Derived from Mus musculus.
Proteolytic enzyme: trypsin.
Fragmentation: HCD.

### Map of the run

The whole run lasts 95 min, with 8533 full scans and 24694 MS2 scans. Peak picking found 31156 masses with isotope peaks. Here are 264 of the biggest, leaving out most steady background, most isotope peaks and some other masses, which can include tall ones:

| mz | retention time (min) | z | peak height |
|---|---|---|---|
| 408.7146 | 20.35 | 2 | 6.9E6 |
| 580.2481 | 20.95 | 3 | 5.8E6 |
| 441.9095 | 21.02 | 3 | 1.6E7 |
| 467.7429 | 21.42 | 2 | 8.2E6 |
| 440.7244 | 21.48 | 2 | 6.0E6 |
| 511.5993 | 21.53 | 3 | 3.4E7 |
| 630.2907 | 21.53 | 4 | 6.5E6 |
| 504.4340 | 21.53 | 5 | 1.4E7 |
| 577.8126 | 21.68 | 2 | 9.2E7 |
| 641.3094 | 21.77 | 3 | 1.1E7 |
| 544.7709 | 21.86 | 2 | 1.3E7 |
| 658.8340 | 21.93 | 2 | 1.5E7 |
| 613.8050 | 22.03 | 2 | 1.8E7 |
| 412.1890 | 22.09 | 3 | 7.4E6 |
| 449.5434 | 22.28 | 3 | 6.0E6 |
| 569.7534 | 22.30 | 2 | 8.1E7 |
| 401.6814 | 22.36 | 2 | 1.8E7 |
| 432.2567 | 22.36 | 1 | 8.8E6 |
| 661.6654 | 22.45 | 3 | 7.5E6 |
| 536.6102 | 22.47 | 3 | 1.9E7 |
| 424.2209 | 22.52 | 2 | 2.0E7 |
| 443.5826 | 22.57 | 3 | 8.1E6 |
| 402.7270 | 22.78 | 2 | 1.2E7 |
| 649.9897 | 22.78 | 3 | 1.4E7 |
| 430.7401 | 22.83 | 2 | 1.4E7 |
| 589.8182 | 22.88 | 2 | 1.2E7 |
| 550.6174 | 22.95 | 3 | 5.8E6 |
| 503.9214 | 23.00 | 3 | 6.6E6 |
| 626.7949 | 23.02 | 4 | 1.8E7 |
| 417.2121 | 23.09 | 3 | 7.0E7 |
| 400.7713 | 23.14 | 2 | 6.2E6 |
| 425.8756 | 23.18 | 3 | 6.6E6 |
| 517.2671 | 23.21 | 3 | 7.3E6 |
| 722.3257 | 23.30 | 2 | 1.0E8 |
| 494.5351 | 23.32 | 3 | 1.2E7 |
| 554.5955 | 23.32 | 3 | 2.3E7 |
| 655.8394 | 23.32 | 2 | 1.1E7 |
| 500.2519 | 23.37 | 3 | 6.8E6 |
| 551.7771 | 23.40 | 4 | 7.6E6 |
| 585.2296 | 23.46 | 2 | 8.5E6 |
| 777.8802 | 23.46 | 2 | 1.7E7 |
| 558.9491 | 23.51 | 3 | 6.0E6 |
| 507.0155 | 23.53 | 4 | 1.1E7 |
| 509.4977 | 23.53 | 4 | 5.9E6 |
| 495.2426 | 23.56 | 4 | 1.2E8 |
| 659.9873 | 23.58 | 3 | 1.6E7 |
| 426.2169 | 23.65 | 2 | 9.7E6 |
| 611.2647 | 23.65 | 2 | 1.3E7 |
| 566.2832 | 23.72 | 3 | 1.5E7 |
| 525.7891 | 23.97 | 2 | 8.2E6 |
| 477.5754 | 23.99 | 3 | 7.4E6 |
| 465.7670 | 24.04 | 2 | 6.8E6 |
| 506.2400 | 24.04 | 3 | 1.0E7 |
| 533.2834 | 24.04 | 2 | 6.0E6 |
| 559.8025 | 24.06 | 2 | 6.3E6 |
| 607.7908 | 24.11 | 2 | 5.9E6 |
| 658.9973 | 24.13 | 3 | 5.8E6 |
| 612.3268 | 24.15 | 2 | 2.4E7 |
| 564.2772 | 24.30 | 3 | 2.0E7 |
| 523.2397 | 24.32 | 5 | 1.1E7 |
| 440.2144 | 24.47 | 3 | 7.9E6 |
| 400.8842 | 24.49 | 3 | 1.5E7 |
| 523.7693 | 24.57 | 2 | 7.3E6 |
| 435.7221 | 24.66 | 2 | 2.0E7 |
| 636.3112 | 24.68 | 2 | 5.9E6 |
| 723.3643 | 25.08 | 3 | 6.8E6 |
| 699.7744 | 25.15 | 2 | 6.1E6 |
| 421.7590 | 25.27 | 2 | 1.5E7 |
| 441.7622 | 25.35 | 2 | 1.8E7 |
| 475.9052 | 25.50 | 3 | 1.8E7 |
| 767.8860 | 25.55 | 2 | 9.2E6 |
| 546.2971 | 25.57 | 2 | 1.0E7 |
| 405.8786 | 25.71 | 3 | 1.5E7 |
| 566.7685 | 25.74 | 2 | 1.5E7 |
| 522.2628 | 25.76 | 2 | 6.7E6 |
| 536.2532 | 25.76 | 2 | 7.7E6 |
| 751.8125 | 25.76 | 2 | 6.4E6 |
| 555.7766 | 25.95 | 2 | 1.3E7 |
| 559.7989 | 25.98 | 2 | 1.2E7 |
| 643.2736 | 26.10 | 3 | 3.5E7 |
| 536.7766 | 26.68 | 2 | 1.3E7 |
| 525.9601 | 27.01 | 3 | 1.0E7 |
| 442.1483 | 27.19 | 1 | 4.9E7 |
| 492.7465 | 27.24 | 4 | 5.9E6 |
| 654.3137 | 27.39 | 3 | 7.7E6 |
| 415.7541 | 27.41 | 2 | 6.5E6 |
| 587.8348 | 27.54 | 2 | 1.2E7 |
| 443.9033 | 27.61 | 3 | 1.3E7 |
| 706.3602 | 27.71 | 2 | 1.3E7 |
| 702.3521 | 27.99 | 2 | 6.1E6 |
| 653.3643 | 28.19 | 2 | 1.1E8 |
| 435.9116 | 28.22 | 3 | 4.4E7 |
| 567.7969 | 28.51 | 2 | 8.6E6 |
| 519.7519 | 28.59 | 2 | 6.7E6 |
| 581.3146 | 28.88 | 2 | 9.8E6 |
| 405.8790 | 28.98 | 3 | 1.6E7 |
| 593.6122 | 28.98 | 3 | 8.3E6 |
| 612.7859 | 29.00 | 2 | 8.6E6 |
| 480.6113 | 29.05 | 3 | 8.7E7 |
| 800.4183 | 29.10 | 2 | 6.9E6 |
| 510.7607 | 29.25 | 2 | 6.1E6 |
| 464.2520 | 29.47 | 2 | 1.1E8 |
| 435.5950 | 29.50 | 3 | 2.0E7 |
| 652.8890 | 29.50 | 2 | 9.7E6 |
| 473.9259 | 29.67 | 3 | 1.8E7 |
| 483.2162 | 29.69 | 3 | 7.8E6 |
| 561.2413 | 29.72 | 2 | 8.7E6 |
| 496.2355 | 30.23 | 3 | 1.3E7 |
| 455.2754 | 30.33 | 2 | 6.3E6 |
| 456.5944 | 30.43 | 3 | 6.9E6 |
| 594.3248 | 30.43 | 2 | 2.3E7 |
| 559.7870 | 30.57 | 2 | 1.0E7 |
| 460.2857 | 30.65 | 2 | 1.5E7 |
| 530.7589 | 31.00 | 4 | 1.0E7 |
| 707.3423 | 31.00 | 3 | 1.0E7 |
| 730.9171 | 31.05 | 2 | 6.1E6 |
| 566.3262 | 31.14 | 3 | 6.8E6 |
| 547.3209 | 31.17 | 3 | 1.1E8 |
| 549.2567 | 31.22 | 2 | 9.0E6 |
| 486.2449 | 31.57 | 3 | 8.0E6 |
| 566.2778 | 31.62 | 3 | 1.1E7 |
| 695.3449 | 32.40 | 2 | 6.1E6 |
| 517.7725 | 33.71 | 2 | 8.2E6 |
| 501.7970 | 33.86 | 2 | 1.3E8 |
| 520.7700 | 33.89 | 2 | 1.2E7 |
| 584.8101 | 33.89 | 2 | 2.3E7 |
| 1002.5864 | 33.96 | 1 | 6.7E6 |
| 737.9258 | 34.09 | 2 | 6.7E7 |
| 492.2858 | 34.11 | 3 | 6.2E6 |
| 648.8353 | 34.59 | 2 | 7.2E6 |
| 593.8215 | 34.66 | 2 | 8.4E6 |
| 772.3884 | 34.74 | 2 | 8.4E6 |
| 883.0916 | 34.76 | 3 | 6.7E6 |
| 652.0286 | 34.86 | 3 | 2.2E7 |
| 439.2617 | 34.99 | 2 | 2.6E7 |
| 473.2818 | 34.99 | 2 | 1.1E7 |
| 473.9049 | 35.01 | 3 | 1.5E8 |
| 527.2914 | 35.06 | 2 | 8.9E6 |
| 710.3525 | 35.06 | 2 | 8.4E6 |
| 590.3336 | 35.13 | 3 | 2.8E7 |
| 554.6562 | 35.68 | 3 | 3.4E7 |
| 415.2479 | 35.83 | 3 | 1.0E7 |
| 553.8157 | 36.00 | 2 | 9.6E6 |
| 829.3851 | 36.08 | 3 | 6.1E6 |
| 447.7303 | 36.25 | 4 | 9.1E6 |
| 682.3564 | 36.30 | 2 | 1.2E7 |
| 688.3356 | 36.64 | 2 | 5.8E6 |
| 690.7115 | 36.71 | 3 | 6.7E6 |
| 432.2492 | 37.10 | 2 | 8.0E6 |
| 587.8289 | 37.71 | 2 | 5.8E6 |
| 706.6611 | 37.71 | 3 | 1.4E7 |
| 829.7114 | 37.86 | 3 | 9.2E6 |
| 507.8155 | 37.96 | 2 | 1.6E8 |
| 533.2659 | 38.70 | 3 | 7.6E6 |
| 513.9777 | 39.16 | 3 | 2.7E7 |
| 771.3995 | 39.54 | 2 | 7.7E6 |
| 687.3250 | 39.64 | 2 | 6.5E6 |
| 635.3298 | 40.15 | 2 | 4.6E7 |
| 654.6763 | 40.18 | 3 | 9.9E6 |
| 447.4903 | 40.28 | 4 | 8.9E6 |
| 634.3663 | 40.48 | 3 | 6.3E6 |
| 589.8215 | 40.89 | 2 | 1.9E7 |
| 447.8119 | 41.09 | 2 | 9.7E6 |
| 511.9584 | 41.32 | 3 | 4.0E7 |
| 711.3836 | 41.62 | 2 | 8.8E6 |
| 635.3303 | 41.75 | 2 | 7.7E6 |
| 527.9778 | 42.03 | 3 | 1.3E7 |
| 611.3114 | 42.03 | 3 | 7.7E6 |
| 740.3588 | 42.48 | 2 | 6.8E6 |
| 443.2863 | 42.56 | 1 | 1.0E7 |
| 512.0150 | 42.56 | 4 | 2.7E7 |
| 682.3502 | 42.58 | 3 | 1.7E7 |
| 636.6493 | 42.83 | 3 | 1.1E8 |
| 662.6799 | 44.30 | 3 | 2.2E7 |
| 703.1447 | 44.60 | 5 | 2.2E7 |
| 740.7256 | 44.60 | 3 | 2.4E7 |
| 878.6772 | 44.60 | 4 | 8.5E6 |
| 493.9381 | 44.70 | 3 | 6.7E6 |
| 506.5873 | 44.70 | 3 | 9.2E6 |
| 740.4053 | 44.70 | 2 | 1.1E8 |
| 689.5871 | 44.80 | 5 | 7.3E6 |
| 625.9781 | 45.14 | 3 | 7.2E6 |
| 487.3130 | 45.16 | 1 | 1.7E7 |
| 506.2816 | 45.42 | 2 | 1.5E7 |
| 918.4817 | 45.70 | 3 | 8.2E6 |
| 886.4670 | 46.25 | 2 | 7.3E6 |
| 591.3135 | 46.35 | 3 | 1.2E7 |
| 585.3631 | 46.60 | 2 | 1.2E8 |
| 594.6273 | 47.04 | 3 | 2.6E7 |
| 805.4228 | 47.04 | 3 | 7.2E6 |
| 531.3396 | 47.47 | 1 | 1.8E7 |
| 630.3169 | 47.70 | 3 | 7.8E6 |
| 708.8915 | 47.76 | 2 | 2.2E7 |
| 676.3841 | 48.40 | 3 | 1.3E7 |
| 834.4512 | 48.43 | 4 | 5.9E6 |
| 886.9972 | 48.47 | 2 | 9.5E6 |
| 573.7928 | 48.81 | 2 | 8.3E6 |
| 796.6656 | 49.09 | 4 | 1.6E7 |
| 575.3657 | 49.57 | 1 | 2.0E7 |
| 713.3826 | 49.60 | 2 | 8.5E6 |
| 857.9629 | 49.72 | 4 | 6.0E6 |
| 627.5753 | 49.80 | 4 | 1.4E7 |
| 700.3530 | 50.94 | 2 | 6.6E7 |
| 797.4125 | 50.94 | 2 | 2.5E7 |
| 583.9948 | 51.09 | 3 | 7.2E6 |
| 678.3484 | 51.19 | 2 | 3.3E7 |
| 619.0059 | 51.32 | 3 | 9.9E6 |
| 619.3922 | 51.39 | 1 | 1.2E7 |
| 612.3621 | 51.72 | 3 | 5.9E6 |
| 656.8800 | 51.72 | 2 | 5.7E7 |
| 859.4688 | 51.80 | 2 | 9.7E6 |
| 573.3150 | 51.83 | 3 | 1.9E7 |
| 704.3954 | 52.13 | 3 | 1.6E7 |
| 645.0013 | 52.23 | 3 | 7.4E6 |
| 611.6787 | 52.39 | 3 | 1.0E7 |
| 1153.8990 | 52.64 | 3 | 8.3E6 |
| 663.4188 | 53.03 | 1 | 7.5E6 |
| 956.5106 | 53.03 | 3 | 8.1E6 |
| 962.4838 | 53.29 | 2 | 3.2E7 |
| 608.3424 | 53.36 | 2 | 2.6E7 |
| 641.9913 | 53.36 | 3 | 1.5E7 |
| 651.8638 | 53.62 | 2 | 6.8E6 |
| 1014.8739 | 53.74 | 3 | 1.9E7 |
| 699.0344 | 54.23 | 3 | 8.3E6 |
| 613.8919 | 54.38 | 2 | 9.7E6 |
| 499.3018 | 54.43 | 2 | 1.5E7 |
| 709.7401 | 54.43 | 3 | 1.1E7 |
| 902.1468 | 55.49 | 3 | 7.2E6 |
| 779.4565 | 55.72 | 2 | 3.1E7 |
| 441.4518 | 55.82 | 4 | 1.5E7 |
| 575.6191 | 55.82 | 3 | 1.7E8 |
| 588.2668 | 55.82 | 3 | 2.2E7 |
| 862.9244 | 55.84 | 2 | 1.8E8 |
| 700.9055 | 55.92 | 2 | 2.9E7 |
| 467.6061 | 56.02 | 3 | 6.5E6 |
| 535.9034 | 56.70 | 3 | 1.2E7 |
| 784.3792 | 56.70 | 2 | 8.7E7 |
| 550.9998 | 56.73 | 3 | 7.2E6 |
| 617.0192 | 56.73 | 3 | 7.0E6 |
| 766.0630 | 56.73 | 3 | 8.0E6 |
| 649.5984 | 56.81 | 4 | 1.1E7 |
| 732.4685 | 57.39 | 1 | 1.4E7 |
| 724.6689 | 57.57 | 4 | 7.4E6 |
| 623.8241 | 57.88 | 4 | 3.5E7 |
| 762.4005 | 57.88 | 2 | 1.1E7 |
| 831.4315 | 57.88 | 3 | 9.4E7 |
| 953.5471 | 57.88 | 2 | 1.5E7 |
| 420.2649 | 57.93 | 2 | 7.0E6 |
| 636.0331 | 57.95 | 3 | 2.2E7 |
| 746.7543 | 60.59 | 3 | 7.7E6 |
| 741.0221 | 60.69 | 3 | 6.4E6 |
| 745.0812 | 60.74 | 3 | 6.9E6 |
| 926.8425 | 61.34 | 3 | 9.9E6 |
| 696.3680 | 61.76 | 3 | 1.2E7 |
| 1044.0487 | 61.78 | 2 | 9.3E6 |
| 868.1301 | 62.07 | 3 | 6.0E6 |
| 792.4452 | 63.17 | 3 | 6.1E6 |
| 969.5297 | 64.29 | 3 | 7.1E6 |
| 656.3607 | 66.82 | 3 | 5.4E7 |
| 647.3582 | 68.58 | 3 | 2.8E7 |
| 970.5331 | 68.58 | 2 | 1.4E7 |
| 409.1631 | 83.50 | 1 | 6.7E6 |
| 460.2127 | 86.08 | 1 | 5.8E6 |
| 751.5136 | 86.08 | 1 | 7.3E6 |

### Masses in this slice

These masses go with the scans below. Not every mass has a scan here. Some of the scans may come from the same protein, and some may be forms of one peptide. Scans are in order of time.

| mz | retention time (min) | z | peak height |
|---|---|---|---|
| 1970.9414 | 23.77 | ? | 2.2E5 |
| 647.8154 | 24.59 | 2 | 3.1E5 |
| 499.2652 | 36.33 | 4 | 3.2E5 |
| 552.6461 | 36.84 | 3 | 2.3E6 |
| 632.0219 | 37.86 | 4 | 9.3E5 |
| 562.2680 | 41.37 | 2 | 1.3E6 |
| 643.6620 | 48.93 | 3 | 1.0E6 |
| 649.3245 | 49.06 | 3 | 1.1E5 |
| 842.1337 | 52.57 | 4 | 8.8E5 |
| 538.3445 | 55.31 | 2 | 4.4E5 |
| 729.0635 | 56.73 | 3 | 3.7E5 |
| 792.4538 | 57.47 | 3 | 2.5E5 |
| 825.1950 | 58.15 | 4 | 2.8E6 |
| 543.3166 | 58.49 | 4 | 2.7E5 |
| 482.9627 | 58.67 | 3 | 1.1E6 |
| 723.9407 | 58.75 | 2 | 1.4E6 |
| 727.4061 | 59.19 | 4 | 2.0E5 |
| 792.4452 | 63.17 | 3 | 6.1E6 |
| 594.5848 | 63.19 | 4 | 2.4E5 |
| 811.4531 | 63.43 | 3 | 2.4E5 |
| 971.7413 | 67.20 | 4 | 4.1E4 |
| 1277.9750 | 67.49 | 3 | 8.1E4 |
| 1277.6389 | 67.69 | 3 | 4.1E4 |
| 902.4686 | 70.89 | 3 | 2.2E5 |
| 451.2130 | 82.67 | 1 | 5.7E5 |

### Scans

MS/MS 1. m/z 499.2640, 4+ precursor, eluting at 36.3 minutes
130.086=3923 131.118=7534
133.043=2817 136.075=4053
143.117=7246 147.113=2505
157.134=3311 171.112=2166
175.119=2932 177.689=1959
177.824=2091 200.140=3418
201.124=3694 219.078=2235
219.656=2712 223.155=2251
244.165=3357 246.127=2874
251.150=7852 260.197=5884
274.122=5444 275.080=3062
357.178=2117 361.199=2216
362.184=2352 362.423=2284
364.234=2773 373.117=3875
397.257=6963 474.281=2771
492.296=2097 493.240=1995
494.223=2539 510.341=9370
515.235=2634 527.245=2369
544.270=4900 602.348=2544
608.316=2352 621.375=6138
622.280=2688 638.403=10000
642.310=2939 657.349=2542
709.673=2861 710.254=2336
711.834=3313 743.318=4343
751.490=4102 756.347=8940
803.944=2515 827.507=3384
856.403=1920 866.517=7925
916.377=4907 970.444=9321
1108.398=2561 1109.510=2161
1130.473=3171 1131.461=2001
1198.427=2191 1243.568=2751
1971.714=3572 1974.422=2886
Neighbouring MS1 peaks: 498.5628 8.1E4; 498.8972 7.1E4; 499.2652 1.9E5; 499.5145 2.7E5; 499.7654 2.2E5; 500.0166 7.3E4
Shortlist:
1) LC[Carbamidomethyl]NLRPC[Carbamidomethyl]DVDIQLHIK | 99%
Protein: CCN family member 4 (Ccn4, O54775)
Peak labels:
130.086: y1-17
133.043: imm(C(cam))
147.113: y1
246.127: a2
260.197: y2
274.122: b2
357.178: internal-DIQ
364.234: internal-LHI
373.117: internal-PC[Carbamidomethyl]D
397.257: y3
474.281: y8-18^2
492.296: internal-IQLH
510.341: y4
515.235: b8^2
544.270: internal-C[Carbamidomethyl]NLR
621.375: y5-17
622.280: b10^2
638.403: y5
657.349: b5
751.490: y6
803.944: y13^2
866.517: y7
1243.568: b10

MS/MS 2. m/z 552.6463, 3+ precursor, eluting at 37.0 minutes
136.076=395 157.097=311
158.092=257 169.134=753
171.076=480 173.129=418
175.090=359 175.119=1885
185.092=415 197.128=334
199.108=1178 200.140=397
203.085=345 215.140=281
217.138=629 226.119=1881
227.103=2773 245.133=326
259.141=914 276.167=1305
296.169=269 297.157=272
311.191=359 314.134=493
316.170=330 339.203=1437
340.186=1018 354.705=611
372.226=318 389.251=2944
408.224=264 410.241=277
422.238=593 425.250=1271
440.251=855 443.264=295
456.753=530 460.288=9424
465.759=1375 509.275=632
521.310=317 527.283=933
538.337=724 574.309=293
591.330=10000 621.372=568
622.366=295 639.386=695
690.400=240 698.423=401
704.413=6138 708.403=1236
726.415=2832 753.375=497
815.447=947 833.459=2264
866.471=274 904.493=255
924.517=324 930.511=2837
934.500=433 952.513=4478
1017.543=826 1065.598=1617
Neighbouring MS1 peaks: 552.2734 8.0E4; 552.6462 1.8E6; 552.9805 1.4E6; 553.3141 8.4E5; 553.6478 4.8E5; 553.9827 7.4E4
Shortlist:
1) VTGAPGGLGELLRPYR | 45%
Protein: Hypermethylated in cancer 1 protein (Hic1, Q9R1Y5), if the peptide is right
Peak labels:
136.076: imm(Y)
158.092: y1-17
173.129: a2
175.119: y1
226.119: internal-GAP
296.169: y4^2
408.224: b5-18
574.309: y4-17
591.330: y4
704.413: y5
924.517: a11
934.500: b11-18
952.513: b11
1065.598: b12

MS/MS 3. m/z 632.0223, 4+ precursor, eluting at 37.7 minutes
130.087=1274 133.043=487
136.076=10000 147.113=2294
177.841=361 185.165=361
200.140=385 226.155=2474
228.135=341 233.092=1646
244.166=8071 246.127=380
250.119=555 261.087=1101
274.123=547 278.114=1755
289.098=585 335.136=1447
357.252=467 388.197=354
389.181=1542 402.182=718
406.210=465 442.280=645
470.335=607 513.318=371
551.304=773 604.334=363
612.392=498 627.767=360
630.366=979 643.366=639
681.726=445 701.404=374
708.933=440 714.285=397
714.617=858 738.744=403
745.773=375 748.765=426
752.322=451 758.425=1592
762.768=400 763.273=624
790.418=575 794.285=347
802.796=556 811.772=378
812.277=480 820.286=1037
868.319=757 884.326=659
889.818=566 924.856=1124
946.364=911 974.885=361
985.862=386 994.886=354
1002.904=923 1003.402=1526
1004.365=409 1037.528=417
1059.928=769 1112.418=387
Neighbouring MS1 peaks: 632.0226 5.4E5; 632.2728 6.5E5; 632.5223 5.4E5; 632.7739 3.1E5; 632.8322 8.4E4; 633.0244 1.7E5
Shortlist:
1) YNGVFQEC[Carbamidomethyl]C[Carbamidomethyl]QAEDKGAC[Carbamidomethyl]LLPK and a calcium ion in place of two protons (+37.947 Da), position not fixed by the fragments | 40%
Protein: Albumin (ALB, P02769, Bos taurus), a common contaminant, if the peptide is right
Peak labels:
130.087: y1-17
133.043: imm(C(cam))
136.076: imm(Y)
147.113: y1
226.155: y2-18
244.166: y2
246.127: internal-C[Carbamidomethyl]L-28
250.119: a2
261.087: b2-17
274.123: internal-C[Carbamidomethyl]L
278.114: b2
289.098: internal-C[Carbamidomethyl]Q
335.136: b3
357.252: y3
402.182: internal-GAC[Carbamidomethyl]L
470.335: y4
627.767: precursor-17^4
630.366: y5
701.404: y6
758.425: y7
884.326: b14^2

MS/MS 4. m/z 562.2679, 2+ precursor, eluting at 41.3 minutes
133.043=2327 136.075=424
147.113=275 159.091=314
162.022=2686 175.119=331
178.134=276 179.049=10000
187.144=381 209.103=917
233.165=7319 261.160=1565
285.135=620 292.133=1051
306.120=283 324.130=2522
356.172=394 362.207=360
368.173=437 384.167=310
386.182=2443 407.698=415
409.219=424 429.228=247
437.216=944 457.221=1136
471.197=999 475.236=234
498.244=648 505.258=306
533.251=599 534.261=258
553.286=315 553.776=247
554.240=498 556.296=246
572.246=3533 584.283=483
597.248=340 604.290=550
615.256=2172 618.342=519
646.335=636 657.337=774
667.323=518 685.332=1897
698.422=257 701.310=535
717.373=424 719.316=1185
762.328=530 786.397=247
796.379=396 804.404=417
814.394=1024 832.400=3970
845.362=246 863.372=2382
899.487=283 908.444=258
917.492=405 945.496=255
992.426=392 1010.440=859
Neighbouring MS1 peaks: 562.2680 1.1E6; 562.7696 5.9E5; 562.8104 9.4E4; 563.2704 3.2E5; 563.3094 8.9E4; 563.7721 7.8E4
Shortlist:
1) LFTFHADIC[Carbamidomethyl] | 99%
Protein: Albumin (ALB, P02769, Bos taurus), a common contaminant
Peak labels:
133.043: imm(C(cam))
179.049: y1
209.103: internal-HA
233.165: a2
261.160: b2
285.135: internal-FH
292.133: y2
324.130: internal-HAD
356.172: internal-FHA
362.207: b3
368.173: internal-TFH-18
386.182: internal-TFH
407.698: b7-18^2
437.216: internal-HADI
457.221: internal-TFHA
471.197: internal-FHAD
533.251: internal-FTFH
597.248: y5-18
615.256: y5
618.342: a5
646.335: b5
717.373: b6
762.328: y6
804.404: a7
814.394: b7-18
832.400: b7
845.362: y7-18
863.372: y7
992.426: y8-18
1010.440: y8

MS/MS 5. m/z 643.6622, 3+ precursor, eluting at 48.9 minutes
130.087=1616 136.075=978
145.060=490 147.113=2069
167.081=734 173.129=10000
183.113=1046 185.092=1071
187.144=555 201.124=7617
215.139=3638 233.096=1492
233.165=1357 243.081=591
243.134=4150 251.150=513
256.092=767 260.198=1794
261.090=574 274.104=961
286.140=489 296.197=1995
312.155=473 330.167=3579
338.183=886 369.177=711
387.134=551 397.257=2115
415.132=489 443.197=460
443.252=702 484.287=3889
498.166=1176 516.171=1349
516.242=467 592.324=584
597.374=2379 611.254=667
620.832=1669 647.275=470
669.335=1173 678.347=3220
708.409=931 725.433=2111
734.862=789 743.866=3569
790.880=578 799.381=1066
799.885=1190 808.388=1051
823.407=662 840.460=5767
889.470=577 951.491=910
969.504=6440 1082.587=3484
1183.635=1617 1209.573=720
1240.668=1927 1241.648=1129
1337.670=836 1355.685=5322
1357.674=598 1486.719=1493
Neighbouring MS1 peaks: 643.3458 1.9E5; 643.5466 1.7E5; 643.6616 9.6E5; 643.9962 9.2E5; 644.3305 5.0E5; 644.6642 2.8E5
Shortlist:
1) ISIEMN[Deamidated]GTLEDQLSHLK | 99%
Protein: Alpha-actinin-4 (Actn4, P57780)
Peak labels:
130.087: y1-17
147.113: y1
173.129: a2
183.113: b2-18
187.144: internal-TL-28
201.124: b2
215.139: internal-TL
233.096: internal-EM-28
243.081: internal-EM-18
243.134: internal-IE
251.150: internal-HL
256.092: internal-N[Deamidated]GT-18
260.198: y2
261.090: internal-EM
274.104: internal-N[Deamidated]GT
296.197: b3-18
312.155: internal-SIE-18
330.167: internal-SIE
338.183: internal-LSH
397.257: y3
443.252: b4
484.287: y4
592.324: y10^2
597.374: y5
620.832: y11^2
669.335: y12-18^2
678.347: y12^2
708.409: y6-17
725.433: y6
734.862: y13-18^2
743.866: y13^2
799.381: y14-18^2
799.885: y14-18^2 iso1
808.388: y14^2
840.460: y7
951.491: y8-18
969.504: y8
1082.587: y9
1183.635: y10
1240.668: y11
1337.670: y12-18
1355.685: y12
1486.719: y13

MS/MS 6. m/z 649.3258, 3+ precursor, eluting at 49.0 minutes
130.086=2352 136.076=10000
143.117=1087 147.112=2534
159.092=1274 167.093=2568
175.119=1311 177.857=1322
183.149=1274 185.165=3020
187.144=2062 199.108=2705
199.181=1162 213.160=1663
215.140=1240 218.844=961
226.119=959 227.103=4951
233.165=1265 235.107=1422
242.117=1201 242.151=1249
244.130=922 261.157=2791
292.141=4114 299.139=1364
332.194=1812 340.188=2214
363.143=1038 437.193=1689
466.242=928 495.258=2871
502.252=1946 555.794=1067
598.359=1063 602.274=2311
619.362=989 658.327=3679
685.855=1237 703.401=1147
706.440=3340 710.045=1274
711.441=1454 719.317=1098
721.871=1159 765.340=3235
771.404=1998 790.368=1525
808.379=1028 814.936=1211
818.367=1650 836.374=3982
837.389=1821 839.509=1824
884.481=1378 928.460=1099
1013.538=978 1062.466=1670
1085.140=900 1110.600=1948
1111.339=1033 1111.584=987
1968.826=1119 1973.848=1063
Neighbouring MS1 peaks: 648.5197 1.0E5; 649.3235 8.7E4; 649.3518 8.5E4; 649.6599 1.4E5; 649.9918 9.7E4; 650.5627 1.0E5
Shortlist:
1) H[Carbamidomethyl]PYFYAPELLYYANK | 50%
2) [Carbamidomethyl]-HPYFYAPELLYYANK | 20%
The site of the modification is ambiguous.
Protein: Albumin (ALB, P02769, Bos taurus), a common contaminant, if the peptide is right
Peak labels (best match):
130.086: y1-17
136.076: imm(Y)
147.112: y1
167.093: a1
199.108: internal-PE-28
227.103: internal-PE
235.107: internal-YA
244.130: y2-17
261.157: y2
292.141: b2
332.194: y3
340.188: internal-PEL
437.193: b3-18
495.258: y4
555.794: y9^2
602.274: b4
658.327: y5
765.340: b5
771.404: y6
808.379: a6
818.367: b6-18
836.374: b6
884.481: y7
1013.538: y8
1062.466: b8
1110.600: y9

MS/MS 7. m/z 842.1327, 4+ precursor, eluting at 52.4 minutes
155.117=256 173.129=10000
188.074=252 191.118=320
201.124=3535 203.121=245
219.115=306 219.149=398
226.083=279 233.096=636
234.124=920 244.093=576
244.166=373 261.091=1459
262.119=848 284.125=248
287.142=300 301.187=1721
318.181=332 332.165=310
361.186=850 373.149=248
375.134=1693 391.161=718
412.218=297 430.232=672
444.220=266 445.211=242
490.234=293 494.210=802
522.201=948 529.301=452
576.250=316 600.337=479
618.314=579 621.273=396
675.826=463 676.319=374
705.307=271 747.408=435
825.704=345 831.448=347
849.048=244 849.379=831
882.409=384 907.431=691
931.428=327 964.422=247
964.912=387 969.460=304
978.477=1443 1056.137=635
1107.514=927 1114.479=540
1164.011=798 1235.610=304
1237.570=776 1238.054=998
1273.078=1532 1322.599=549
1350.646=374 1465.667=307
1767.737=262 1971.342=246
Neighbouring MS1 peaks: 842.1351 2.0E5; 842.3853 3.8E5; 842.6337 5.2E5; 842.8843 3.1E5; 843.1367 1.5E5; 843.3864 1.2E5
Shortlist:
1) TVMENFVAFVDK[Carbamidomethyl]C[Carbamidomethyl]C[Carbamidomethyl]AADDKEAC[Carbamidomethyl]FAVEGPK | 65%
2) TVMENFVAFVD[Carbamidomethyl]KC[Carbamidomethyl]C[Carbamidomethyl]AADDKEAC[Carbamidomethyl]FAVEGPK | 10%
The site of the modification is ambiguous.
Protein: Albumin (ALB, P02769, Bos taurus), a common contaminant, if the peptide is right
Peak labels (best match):
173.129: a2
191.118: internal-AF-28
201.124: b2
219.115: internal-AF
226.083: internal-EN-18
233.096: internal-ME-28
234.124: internal-NF-28
244.093: internal-EN
244.166: y2
261.091: internal-ME
262.119: internal-NF
284.125: internal-EGP
301.187: y3
318.181: internal-FVA
332.165: b3
361.186: internal-NFV
373.149: internal-ENF-18
375.134: internal-MEN
391.161: internal-ENF
412.218: y4-18
430.232: y4
445.211: y8-18^2
490.234: internal-ENFV
522.201: internal-MENF
529.301: y5
600.337: y6
618.314: y11^2
675.826: y12^2
747.408: y7
849.048: y22^3
907.431: y8
964.422: y17^2
978.477: y9
1107.514: y10
1114.479: y19^2
1164.011: y20^2
1235.610: y11
1273.078: y22^2
1322.599: y23^2
1350.646: y12
1465.667: y13

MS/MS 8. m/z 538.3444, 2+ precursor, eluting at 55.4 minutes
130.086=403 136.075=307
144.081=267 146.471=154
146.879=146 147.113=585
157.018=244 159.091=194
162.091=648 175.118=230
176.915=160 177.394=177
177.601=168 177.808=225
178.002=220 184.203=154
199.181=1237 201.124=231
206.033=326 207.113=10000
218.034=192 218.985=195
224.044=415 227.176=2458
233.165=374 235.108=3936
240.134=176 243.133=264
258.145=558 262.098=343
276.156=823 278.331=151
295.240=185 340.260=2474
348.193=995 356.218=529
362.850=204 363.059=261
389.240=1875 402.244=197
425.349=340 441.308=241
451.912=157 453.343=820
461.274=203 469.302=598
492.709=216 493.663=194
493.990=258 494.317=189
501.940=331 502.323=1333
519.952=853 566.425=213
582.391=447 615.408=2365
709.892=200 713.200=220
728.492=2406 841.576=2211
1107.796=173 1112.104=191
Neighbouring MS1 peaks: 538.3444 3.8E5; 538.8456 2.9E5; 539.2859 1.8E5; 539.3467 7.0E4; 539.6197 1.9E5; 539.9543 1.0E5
Shortlist:
1) VTFLIIVALS | 99%
Protein: Tyrosine-protein phosphatase non-receptor type substrate 1 (Sirpb1c, E9PZC9)
Peak labels:
201.124: b2
340.260: internal-LII
348.193: b3
389.240: y4
461.274: b4
502.323: y5
615.408: y6
728.492: y7

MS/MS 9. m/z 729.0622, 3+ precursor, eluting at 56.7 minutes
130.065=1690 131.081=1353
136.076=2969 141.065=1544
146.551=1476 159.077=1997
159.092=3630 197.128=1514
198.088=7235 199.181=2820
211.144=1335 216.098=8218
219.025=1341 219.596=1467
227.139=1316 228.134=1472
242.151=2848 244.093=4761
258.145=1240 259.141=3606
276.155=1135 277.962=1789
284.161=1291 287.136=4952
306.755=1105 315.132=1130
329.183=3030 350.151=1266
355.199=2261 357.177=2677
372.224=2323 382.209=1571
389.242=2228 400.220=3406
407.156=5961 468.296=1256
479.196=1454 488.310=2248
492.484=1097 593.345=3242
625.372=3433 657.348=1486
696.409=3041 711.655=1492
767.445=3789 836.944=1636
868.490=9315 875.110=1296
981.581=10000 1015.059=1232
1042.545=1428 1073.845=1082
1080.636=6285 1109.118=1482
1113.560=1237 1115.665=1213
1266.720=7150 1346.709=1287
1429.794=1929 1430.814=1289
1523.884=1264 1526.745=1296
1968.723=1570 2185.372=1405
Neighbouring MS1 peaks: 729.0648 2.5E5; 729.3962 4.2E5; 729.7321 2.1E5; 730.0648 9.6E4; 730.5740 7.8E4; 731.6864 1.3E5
Shortlist:
1) ASGALINEYWVLTAAHVLEK | 99%
Protein: Complement C1s-1 subcomponent (C1s1, Q8CG14)
Peak labels:
131.081: a2
136.076: imm(Y)
141.065: b2-18
159.077: b2
159.092: imm(W)
198.088: b3-18
216.098: b3
228.134: internal-IN
242.151: internal-GAL
244.093: internal-NE
258.145: y2-18
259.141: a4
276.155: y2
287.136: b4
329.183: internal-SGAL
350.151: internal-YW
357.177: internal-INE
372.224: a5
382.209: b5-18
389.242: y3
400.220: b5
407.156: internal-NEY
479.196: internal-EYW
488.310: y4
625.372: y5
696.409: y6
767.445: y7
836.944: y14^2
868.490: y8
981.581: y9
1080.636: y10
1266.720: y11
1429.794: y12

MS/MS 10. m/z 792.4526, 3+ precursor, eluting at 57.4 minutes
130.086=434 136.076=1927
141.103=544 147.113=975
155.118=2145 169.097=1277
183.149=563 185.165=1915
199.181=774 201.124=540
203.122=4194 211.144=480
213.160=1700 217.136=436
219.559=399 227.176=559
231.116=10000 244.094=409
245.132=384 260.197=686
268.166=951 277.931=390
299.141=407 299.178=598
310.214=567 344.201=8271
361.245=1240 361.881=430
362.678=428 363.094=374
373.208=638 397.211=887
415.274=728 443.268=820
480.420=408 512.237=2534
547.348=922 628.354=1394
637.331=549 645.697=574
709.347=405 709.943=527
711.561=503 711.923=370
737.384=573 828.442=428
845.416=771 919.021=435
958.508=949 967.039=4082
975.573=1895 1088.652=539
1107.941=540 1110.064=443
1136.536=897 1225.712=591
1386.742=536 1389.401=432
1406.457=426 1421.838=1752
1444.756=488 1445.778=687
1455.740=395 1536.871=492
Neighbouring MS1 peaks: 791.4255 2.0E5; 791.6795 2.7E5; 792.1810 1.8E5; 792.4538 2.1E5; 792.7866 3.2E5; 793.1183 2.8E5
Shortlist:
1) VMLVPAVEDPVHISEVISVTLK | 99%
Protein: Transcobalamin-2 (Tcn2, O88968)
Peak labels:
130.086: y1-17
141.103: internal-PA-28
147.113: y1
169.097: internal-PA
185.165: internal-LV-28
201.124: internal-IS
203.122: a2
213.160: internal-LV
217.136: internal-ML-28
231.116: b2
245.132: internal-ML
260.197: y2
268.166: internal-VPA
310.214: internal-LVP
344.201: b3
361.245: y3
397.211: internal-PAVE
415.274: a4
443.268: b4
512.237: internal-PAVED
547.348: y5
958.508: b18^2
967.039: y18^2
975.573: y9
1088.652: y10
1225.712: y11
1421.838: y13
1536.871: y14

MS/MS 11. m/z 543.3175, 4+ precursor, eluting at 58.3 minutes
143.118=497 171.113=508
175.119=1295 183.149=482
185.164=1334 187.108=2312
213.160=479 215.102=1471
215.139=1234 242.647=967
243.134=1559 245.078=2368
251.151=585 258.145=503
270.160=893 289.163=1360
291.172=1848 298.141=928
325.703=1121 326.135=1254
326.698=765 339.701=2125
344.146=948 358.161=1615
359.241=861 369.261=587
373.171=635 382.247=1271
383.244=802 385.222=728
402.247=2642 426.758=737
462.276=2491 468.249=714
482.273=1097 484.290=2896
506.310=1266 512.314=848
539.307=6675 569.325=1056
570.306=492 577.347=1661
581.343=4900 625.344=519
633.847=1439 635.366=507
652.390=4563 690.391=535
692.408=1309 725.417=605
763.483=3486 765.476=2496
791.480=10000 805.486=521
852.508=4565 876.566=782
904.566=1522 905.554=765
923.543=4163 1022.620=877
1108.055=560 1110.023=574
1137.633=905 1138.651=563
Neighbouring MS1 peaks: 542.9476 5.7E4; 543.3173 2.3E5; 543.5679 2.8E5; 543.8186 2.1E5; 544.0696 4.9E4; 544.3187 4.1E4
Shortlist:
1) VLRDPPLLEDVASLLHLNR | 99%
Protein: Pappalysin-1 (Pappa, Q8R4K8)
Peak labels:
143.118: internal-VA-28
171.113: internal-VA
175.119: y1
185.164: a2
187.108: internal-DV-28
213.160: b2
215.102: internal-DV
215.139: internal-LE-28
242.647: b4^2
243.134: internal-LE
245.078: internal-ED
251.151: internal-LH
258.145: internal-VAS
270.160: y4^2
289.163: y2
291.172: b5^2
326.135: internal-EDV-18
326.698: y5^2
339.701: b6^2
344.146: internal-EDV
358.161: internal-LED
369.261: b3
373.171: internal-DVAS
383.244: y6^2
385.222: y3-17
402.247: y3
426.758: y7^2
462.276: y8^2
482.273: internal-LRDP
484.290: b4
539.307: y4
569.325: y10^2
581.343: b5
633.847: y11^2
635.366: y5-17
652.390: y5
690.391: y12^2
763.483: a7
765.476: y6
791.480: b7
852.508: y7
876.566: a8
904.566: b8
923.543: y8
1022.620: y9
1137.633: y10

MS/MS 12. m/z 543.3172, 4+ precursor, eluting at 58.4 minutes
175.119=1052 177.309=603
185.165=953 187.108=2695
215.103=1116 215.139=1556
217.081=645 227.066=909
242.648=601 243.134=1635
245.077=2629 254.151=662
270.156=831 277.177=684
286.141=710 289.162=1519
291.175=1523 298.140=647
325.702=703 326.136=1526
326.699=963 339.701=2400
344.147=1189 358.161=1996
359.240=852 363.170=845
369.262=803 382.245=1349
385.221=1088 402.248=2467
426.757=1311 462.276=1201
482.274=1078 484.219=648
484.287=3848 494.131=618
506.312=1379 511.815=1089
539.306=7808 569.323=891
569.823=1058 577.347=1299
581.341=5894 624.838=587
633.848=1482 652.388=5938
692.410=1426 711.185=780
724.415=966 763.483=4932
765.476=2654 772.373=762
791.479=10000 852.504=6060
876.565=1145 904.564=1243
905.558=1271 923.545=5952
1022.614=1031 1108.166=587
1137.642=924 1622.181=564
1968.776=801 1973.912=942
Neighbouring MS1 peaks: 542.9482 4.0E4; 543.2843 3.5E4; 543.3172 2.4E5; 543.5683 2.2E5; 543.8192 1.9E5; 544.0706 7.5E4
The same precursor as scan 11 and at about the same time. Shared peaks include that scan's y7, y7^2, y8, y8^2, y9, y10, y10^2 and y11^2.
Shortlist:
1) VLRDPPLLEDVASLLHLNR | 99%
Protein: Pappalysin-1 (Pappa, Q8R4K8)
Peak labels:
175.119: y1
185.165: a2
187.108: internal-DV-28
215.103: internal-DV
215.139: internal-LE-28
217.081: internal-ED-28
227.066: internal-ED-18
242.648: b4^2
243.134: internal-LE
245.077: internal-ED
270.156: y4^2
286.141: internal-DVA
289.162: y2
291.175: b5^2
326.136: internal-EDV-18
326.699: y5^2
339.701: b6^2
344.147: internal-EDV
358.161: internal-LED
369.262: b3
385.221: y3-17
402.248: y3
426.757: y7^2
462.276: y8^2
482.274: internal-LRDP
484.287: b4
511.815: y9^2
539.306: y4
569.323: y10^2
569.823: y10^2 iso1
581.341: b5
624.838: y11-18^2
633.848: y11^2
652.388: y5
763.483: a7
765.476: y6
791.479: b7
852.504: y7
876.565: a8
904.564: b8
923.545: y8
1022.614: y9
1137.642: y10

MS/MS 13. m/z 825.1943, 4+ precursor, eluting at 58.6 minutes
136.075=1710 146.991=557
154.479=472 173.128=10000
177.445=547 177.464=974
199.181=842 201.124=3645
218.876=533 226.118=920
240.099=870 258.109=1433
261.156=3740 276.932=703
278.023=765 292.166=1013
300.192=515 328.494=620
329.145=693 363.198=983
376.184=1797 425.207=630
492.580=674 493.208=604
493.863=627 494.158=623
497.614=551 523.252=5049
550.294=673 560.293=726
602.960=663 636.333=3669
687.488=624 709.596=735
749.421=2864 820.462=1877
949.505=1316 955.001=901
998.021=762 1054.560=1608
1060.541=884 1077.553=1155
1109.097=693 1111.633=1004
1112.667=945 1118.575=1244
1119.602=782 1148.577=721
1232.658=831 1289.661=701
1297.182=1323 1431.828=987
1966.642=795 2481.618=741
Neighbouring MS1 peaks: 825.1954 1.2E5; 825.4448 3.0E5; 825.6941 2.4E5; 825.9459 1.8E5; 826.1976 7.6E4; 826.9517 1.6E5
Shortlist:
1) SIVDYKPSLDLLEQQHQLIQEALIFDNK | 90%
Protein: Alpha-actinin-4 (Actn4, P57780)
Peak labels:
136.075: imm(Y)
173.128: a2
201.124: b2
240.099: internal-EQ-18
258.109: internal-EQ
261.156: y2
292.166: internal-YK
300.192: b3
329.145: internal-QEA
376.184: y3
523.252: y4
636.333: y5
749.421: y6
820.462: y7
949.505: y8
998.021: b17^2
1054.560: b18^2
1060.541: y9-17
1077.553: y9
1118.575: b10

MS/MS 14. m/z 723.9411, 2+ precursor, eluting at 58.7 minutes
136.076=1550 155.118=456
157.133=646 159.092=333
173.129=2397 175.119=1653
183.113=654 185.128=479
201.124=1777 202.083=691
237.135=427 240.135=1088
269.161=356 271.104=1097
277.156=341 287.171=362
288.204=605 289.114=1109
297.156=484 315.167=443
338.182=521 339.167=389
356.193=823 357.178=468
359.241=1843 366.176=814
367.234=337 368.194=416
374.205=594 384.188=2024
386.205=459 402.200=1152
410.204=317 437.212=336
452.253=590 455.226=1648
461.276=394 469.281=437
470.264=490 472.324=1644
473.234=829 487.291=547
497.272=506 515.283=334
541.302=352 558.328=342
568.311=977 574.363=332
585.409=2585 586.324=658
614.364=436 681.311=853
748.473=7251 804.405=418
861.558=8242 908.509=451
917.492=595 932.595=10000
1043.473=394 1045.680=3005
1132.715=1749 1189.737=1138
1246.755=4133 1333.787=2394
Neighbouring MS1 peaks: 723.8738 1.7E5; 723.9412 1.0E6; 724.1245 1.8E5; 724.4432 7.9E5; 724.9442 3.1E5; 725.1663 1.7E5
Shortlist:
1) LSGGSLALYLLALR | 99%
Protein: Transcobalamin-2 (Tcn2, O88968)
Peak labels:
136.076: imm(Y)
157.133: internal-LA-28
173.129: a2
175.119: y1
183.113: b2-18
185.128: internal-LA
201.124: b2
202.083: internal-SGG
240.135: b3-18
277.156: internal-LY
287.171: a4
288.204: y2
289.114: internal-SGGS
297.156: b4-18
315.167: b4
359.241: y3
374.205: a5
384.188: b5-18
402.200: b5
461.276: internal-LALY
472.324: y4
487.291: a6
497.272: b6-18
515.283: b6
558.328: a7
568.311: b7-18
585.409: y5
586.324: b7
748.473: y6
861.558: y7
932.595: y8
1045.680: y9
1132.715: y10
1189.737: y11
1246.755: y12
1333.787: y13

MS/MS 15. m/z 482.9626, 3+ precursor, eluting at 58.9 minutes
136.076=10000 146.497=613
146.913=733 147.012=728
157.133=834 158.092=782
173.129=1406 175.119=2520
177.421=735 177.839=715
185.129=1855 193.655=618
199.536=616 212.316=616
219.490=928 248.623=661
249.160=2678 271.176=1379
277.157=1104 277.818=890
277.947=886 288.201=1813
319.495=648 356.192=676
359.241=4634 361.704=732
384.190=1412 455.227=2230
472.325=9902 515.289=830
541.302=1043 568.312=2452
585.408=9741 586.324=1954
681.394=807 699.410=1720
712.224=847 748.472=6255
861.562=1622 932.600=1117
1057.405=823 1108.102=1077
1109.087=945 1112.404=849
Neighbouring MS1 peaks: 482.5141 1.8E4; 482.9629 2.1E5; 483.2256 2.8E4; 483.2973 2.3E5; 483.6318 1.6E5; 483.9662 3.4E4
The same neutral mass as scan 14, at another charge and at about the same time. Shared peaks include scan 14's y1, y2, y3, y4, y5, y6, y7 and y8.
Shortlist:
1) LSGGSLALYLLALR | 99%
Protein: Transcobalamin-2 (Tcn2, O88968)
Peak labels:
136.076: imm(Y)
157.133: internal-LA-28
158.092: y1-17
173.129: a2
175.119: y1
185.129: internal-LA
249.160: internal-LY-28
271.176: y2-17
277.157: internal-LY
288.201: y2
359.241: y3
384.190: b5-18
472.325: y4
515.289: b6
568.312: b7-18
585.408: y5
586.324: b7
681.394: b8-18
699.410: b8
748.472: y6
861.562: y7
932.600: y8

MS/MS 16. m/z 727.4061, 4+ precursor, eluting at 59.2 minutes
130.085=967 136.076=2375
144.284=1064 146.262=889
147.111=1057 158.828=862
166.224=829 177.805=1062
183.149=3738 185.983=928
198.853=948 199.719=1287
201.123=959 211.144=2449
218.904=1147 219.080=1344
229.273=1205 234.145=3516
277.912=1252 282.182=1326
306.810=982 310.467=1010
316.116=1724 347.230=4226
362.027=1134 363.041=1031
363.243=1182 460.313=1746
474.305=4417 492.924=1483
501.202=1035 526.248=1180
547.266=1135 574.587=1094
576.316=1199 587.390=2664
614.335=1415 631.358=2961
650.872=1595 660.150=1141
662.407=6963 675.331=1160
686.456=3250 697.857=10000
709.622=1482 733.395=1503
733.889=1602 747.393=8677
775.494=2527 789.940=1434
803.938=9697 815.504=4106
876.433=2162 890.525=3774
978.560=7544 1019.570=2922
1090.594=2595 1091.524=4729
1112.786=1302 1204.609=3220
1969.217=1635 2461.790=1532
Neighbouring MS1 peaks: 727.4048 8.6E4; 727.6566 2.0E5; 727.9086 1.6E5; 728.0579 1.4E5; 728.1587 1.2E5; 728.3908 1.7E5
Shortlist:
1) [Carbamidomethyl]-FAQKVPTAHLEDVLPLAEDITTILSK | 35%
2) FAQK[Carbamidomethyl]VPTAHLEDVLPLAEDITTILSK | 30%
The site of the modification is ambiguous.
Protein: Vitamin D-binding protein (GC, Q3MHN5, Bos taurus), a common contaminant, if the peptide is right
Peak labels (best match):
130.085: y1-17
147.111: y1
183.149: internal-LP-28
201.123: internal-LS
211.144: internal-LP
234.145: y2
282.182: internal-PLA
316.116: internal-AED
347.230: y3
460.313: y4
526.248: internal-PLAED
614.335: b5-17
631.358: b5
650.872: y12^2
662.407: y6
697.857: b12^2
747.393: b13^2
775.494: y7
803.938: b14^2
890.525: y8
1019.570: y9
1090.594: y10

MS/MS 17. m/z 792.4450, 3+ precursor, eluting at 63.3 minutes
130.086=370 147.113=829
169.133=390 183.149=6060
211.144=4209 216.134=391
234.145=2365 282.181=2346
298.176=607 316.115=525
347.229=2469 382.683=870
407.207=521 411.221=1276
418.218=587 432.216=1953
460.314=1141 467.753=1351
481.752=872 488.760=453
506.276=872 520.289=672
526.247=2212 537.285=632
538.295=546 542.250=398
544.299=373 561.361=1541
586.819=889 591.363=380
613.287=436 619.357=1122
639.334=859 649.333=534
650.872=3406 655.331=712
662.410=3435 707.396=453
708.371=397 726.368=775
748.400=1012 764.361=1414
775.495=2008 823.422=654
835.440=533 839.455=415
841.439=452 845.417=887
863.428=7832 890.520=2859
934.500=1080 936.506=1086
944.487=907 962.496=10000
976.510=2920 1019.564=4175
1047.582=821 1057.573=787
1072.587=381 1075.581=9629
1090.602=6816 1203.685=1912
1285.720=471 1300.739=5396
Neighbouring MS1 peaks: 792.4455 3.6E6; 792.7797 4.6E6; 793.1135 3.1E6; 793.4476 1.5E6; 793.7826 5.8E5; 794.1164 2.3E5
Shortlist:
1) VPTAHLEDVLPLAEDITTILSK | 99%
Protein: Vitamin D-binding protein (GC, Q3MHN5, Bos taurus), a common contaminant
Peak labels:
130.086: y1-17
147.113: y1
169.133: a2
183.149: internal-LP-28
211.144: internal-LP
216.134: y2-18
234.145: y2
282.181: internal-PLA
298.176: b3
316.115: internal-AED
347.229: y3
407.207: internal-PTAH
432.216: b8^2
460.314: y4
481.752: b9^2
506.276: b5
520.289: internal-PTAHL
537.285: y10-17^2
538.295: b10^2
561.361: y5
586.819: b11^2
591.363: a6
619.357: b6
639.334: internal-PLAEDI
649.333: internal-PTAHLE
650.872: y12^2
662.410: y6
748.400: b7
775.495: y7
845.417: b8-18
863.428: b8
890.520: y8
934.500: a9
944.487: b9-18
962.496: b9
1019.564: y9
1047.582: a10
1057.573: b10-18
1072.587: y10-18
1075.581: b10
1090.602: y10
1203.685: y11
1285.720: b12
1300.739: y12

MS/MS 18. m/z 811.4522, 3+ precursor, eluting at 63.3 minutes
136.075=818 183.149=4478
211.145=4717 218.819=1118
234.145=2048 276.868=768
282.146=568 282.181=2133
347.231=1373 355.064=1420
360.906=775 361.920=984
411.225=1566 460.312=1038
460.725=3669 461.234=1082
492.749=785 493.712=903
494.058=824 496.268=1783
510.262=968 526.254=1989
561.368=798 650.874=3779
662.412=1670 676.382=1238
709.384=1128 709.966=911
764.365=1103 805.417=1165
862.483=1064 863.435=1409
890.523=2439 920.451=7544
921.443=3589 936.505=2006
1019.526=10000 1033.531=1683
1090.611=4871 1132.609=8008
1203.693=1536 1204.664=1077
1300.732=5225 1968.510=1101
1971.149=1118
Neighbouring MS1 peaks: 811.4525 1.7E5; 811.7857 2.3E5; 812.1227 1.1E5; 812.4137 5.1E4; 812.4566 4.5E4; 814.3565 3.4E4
Compared with scan 17, the neutral mass is about 57.02 Da heavier. Recurring here: that scan's y4, y5, y6, y8, y10, y11, y12 and y12^2. Shifted by that mass, divided by the ion's charge: that scan's b6 to 676.382, b7 to 805.417, b8 to 920.451, b8^2 to 460.725, b9 to 1019.526.
Shortlist:
1) [Carbamidomethyl]-VPTAHLEDVLPLAEDITTILSK | 50%
2) VPTAH[Carbamidomethyl]LEDVLPLAEDITTILSK | 15%
The site of the modification is ambiguous.
Protein: Vitamin D-binding protein (GC, Q3MHN5, Bos taurus), a common contaminant, if the peptide is right
Peak labels (best match):
183.149: internal-LP-28
211.145: internal-LP
234.145: y2
282.146: b5^2
282.181: internal-PLA
347.231: y3
411.225: internal-PLAE
460.312: y4
460.725: b8^2
510.262: b9^2
526.254: internal-PLAED
561.368: y5
650.874: y12^2
662.412: y6
676.382: b6
805.417: b7
890.523: y8
920.451: b8
936.505: b17^2
1019.526: b9
1090.611: y10
1132.609: b10
1203.693: y11
1300.732: y12

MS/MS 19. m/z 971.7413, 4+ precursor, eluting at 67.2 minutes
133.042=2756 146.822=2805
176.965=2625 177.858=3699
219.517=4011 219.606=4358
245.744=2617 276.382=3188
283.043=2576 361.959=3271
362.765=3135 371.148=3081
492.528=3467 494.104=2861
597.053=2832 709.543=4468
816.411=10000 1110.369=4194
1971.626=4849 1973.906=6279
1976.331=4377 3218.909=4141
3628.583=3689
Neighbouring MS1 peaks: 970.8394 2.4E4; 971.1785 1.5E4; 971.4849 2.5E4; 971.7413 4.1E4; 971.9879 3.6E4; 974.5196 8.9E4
Shortlist: no reliable match

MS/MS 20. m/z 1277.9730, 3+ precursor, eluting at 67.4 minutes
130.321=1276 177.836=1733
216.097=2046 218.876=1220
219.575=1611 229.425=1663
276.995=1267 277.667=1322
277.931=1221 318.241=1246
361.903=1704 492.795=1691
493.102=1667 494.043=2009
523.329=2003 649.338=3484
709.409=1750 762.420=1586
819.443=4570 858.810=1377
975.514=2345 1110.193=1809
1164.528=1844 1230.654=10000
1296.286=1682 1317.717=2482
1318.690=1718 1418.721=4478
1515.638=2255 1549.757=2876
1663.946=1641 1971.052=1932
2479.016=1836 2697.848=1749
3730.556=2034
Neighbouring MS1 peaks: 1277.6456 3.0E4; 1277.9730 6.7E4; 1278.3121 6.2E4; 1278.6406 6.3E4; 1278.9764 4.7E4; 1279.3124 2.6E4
Shortlist:
1) SQAPEGYFGNIYSTPLALQMLMTSPASGVGLGTAC[Carbamidomethyl]IK with an M+1 precursor | 90%
Protein: Transcobalamin-2 (Tcn2, O88968)
Peak labels:
216.097: b2
649.338: y6
762.420: y7
819.443: y8
975.514: y10
1164.528: b11
1230.654: y13
1418.721: y15
1549.757: y16

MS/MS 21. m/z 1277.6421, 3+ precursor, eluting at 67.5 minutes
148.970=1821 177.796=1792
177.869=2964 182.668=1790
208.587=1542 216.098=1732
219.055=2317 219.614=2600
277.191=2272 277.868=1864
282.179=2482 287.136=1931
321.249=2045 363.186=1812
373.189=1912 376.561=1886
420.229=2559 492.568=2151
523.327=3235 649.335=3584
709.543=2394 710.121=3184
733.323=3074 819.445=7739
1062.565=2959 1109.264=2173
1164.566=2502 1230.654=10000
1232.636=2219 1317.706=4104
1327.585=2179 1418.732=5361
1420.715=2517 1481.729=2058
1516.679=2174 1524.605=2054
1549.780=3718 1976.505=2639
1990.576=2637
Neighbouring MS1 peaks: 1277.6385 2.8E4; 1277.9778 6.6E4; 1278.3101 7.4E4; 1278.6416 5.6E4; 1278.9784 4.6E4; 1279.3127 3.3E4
Shortlist:
1) SQAPEGYFGNIYSTPLALQMLMTSPASGVGLGTAC[Carbamidomethyl]IK | 90%
Protein: Transcobalamin-2 (Tcn2, O88968)
Peak labels:
216.098: b2
287.136: b3
373.189: internal-LQM
420.229: y3
523.327: internal-PLALQ
649.335: y6
733.323: b7
819.445: y8
1062.565: y11
1230.654: y13
1317.706: y14
1327.585: b12
1418.732: y15
1549.780: y16

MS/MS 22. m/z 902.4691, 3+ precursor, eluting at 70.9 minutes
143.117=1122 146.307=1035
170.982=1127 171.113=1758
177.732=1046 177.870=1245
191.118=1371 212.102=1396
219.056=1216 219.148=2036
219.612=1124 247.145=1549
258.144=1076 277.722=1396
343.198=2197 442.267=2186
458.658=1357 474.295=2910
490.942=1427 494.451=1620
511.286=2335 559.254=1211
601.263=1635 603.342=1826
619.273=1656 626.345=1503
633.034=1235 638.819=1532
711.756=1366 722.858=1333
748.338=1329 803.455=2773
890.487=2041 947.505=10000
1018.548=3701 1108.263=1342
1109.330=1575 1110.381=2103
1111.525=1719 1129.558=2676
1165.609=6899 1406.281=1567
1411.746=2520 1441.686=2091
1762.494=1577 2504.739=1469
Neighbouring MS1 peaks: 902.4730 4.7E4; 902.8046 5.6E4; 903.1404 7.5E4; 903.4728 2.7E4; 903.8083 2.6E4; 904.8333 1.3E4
Shortlist:
1) VASALSPYEQTFFVFAGSSLEDVLK | 99%
Protein: Transcobalamin-2 (Tcn2, O88968)
Peak labels:
143.117: a2
171.113: b2
219.148: internal-FV-28
247.145: internal-FV
258.144: b3
343.198: internal-ASAL
442.267: b5
474.295: y4
511.286: b6-18
603.342: y5
619.273: internal-PYEQT
626.345: b7
803.455: y7
890.487: y8
947.505: y9
1018.548: y10
1129.558: b11-18
1165.609: y11
1411.746: y13
1441.686: b13

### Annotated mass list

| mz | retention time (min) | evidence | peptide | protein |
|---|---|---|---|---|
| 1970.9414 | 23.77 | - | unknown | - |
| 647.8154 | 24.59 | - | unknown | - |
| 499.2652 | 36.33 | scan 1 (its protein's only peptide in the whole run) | LC[Carbamidomethyl]NLRPC[Carbamidomethyl]DVDIQLHIK | Ccn4 (rests on one peptide) |
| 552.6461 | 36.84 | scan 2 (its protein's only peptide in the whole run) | VTGAPGGLGELLRPYR (only a guess) | Hic1, if the peptide is right (rests on one peptide) |
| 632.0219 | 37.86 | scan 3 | YNGVFQEC[Carbamidomethyl]C[Carbamidomethyl]QAEDKGAC[Carbamidomethyl]LLPK plus a calcium ion in place of two protons (+37.947 Da), site not determined (only a guess) | ALB of Bos taurus, a contaminant, if the peptide is right |
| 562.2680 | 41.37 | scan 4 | LFTFHADIC[Carbamidomethyl] | ALB of Bos taurus, a contaminant |
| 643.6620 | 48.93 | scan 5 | ISIEMN[Deamidated]GTLEDQLSHLK | Actn4 |
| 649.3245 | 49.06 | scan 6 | H[Carbamidomethyl]PYFYAPELLYYANK (only a guess) | ALB of Bos taurus, a contaminant, if the peptide is right |
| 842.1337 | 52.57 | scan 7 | TVMENFVAFVDK[Carbamidomethyl]C[Carbamidomethyl]C[Carbamidomethyl]AADDKEAC[Carbamidomethyl]FAVEGPK (uncertain) | ALB of Bos taurus, a contaminant, if the peptide is right |
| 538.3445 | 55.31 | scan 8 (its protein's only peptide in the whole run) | VTFLIIVALS | Sirpb1c (rests on one peptide) |
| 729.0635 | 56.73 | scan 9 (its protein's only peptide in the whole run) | ASGALINEYWVLTAAHVLEK | C1s1 (rests on one peptide) |
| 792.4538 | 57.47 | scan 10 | VMLVPAVEDPVHISEVISVTLK | Tcn2 |
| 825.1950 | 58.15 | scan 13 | SIVDYKPSLDLLEQQHQLIQEALIFDNK | Actn4 |
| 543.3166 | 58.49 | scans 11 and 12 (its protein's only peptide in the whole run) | VLRDPPLLEDVASLLHLNR | Pappa (rests on one peptide) |
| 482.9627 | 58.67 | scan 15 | LSGGSLALYLLALR | Tcn2 |
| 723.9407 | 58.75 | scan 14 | LSGGSLALYLLALR | Tcn2 |
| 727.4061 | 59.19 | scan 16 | [Carbamidomethyl]-FAQKVPTAHLEDVLPLAEDITTILSK (only a guess) | GC of Bos taurus, a contaminant, if the peptide is right |
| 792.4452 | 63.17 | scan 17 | VPTAHLEDVLPLAEDITTILSK | GC of Bos taurus, a contaminant |
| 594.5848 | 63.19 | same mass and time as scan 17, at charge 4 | VPTAHLEDVLPLAEDITTILSK | GC of Bos taurus, a contaminant |
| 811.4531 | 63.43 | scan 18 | [Carbamidomethyl]-VPTAHLEDVLPLAEDITTILSK (uncertain) | GC of Bos taurus, a contaminant, if the peptide is right |
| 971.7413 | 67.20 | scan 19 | unknown | - |
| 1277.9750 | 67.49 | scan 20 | SQAPEGYFGNIYSTPLALQMLMTSPASGVGLGTAC[Carbamidomethyl]IK with an M+1 precursor | Tcn2 |
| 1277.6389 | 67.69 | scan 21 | SQAPEGYFGNIYSTPLALQMLMTSPASGVGLGTAC[Carbamidomethyl]IK | Tcn2 |
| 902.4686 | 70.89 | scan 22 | VASALSPYEQTFFVFAGSSLEDVLK | Tcn2 |
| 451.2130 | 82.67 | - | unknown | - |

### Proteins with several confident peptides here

- Scans 5 and 13: 2 peptides of Alpha-actinin-4 (Actn4, P57780). These scans cover residues 676-692 and 697-724 of its 912 residues.
- Scans 10, 14, 15, 20, 21 and 22: 4 peptides of Transcobalamin-2 (Tcn2, O88968). These scans cover residues 100-113, 236-272 and 317-363 of its 430 residues.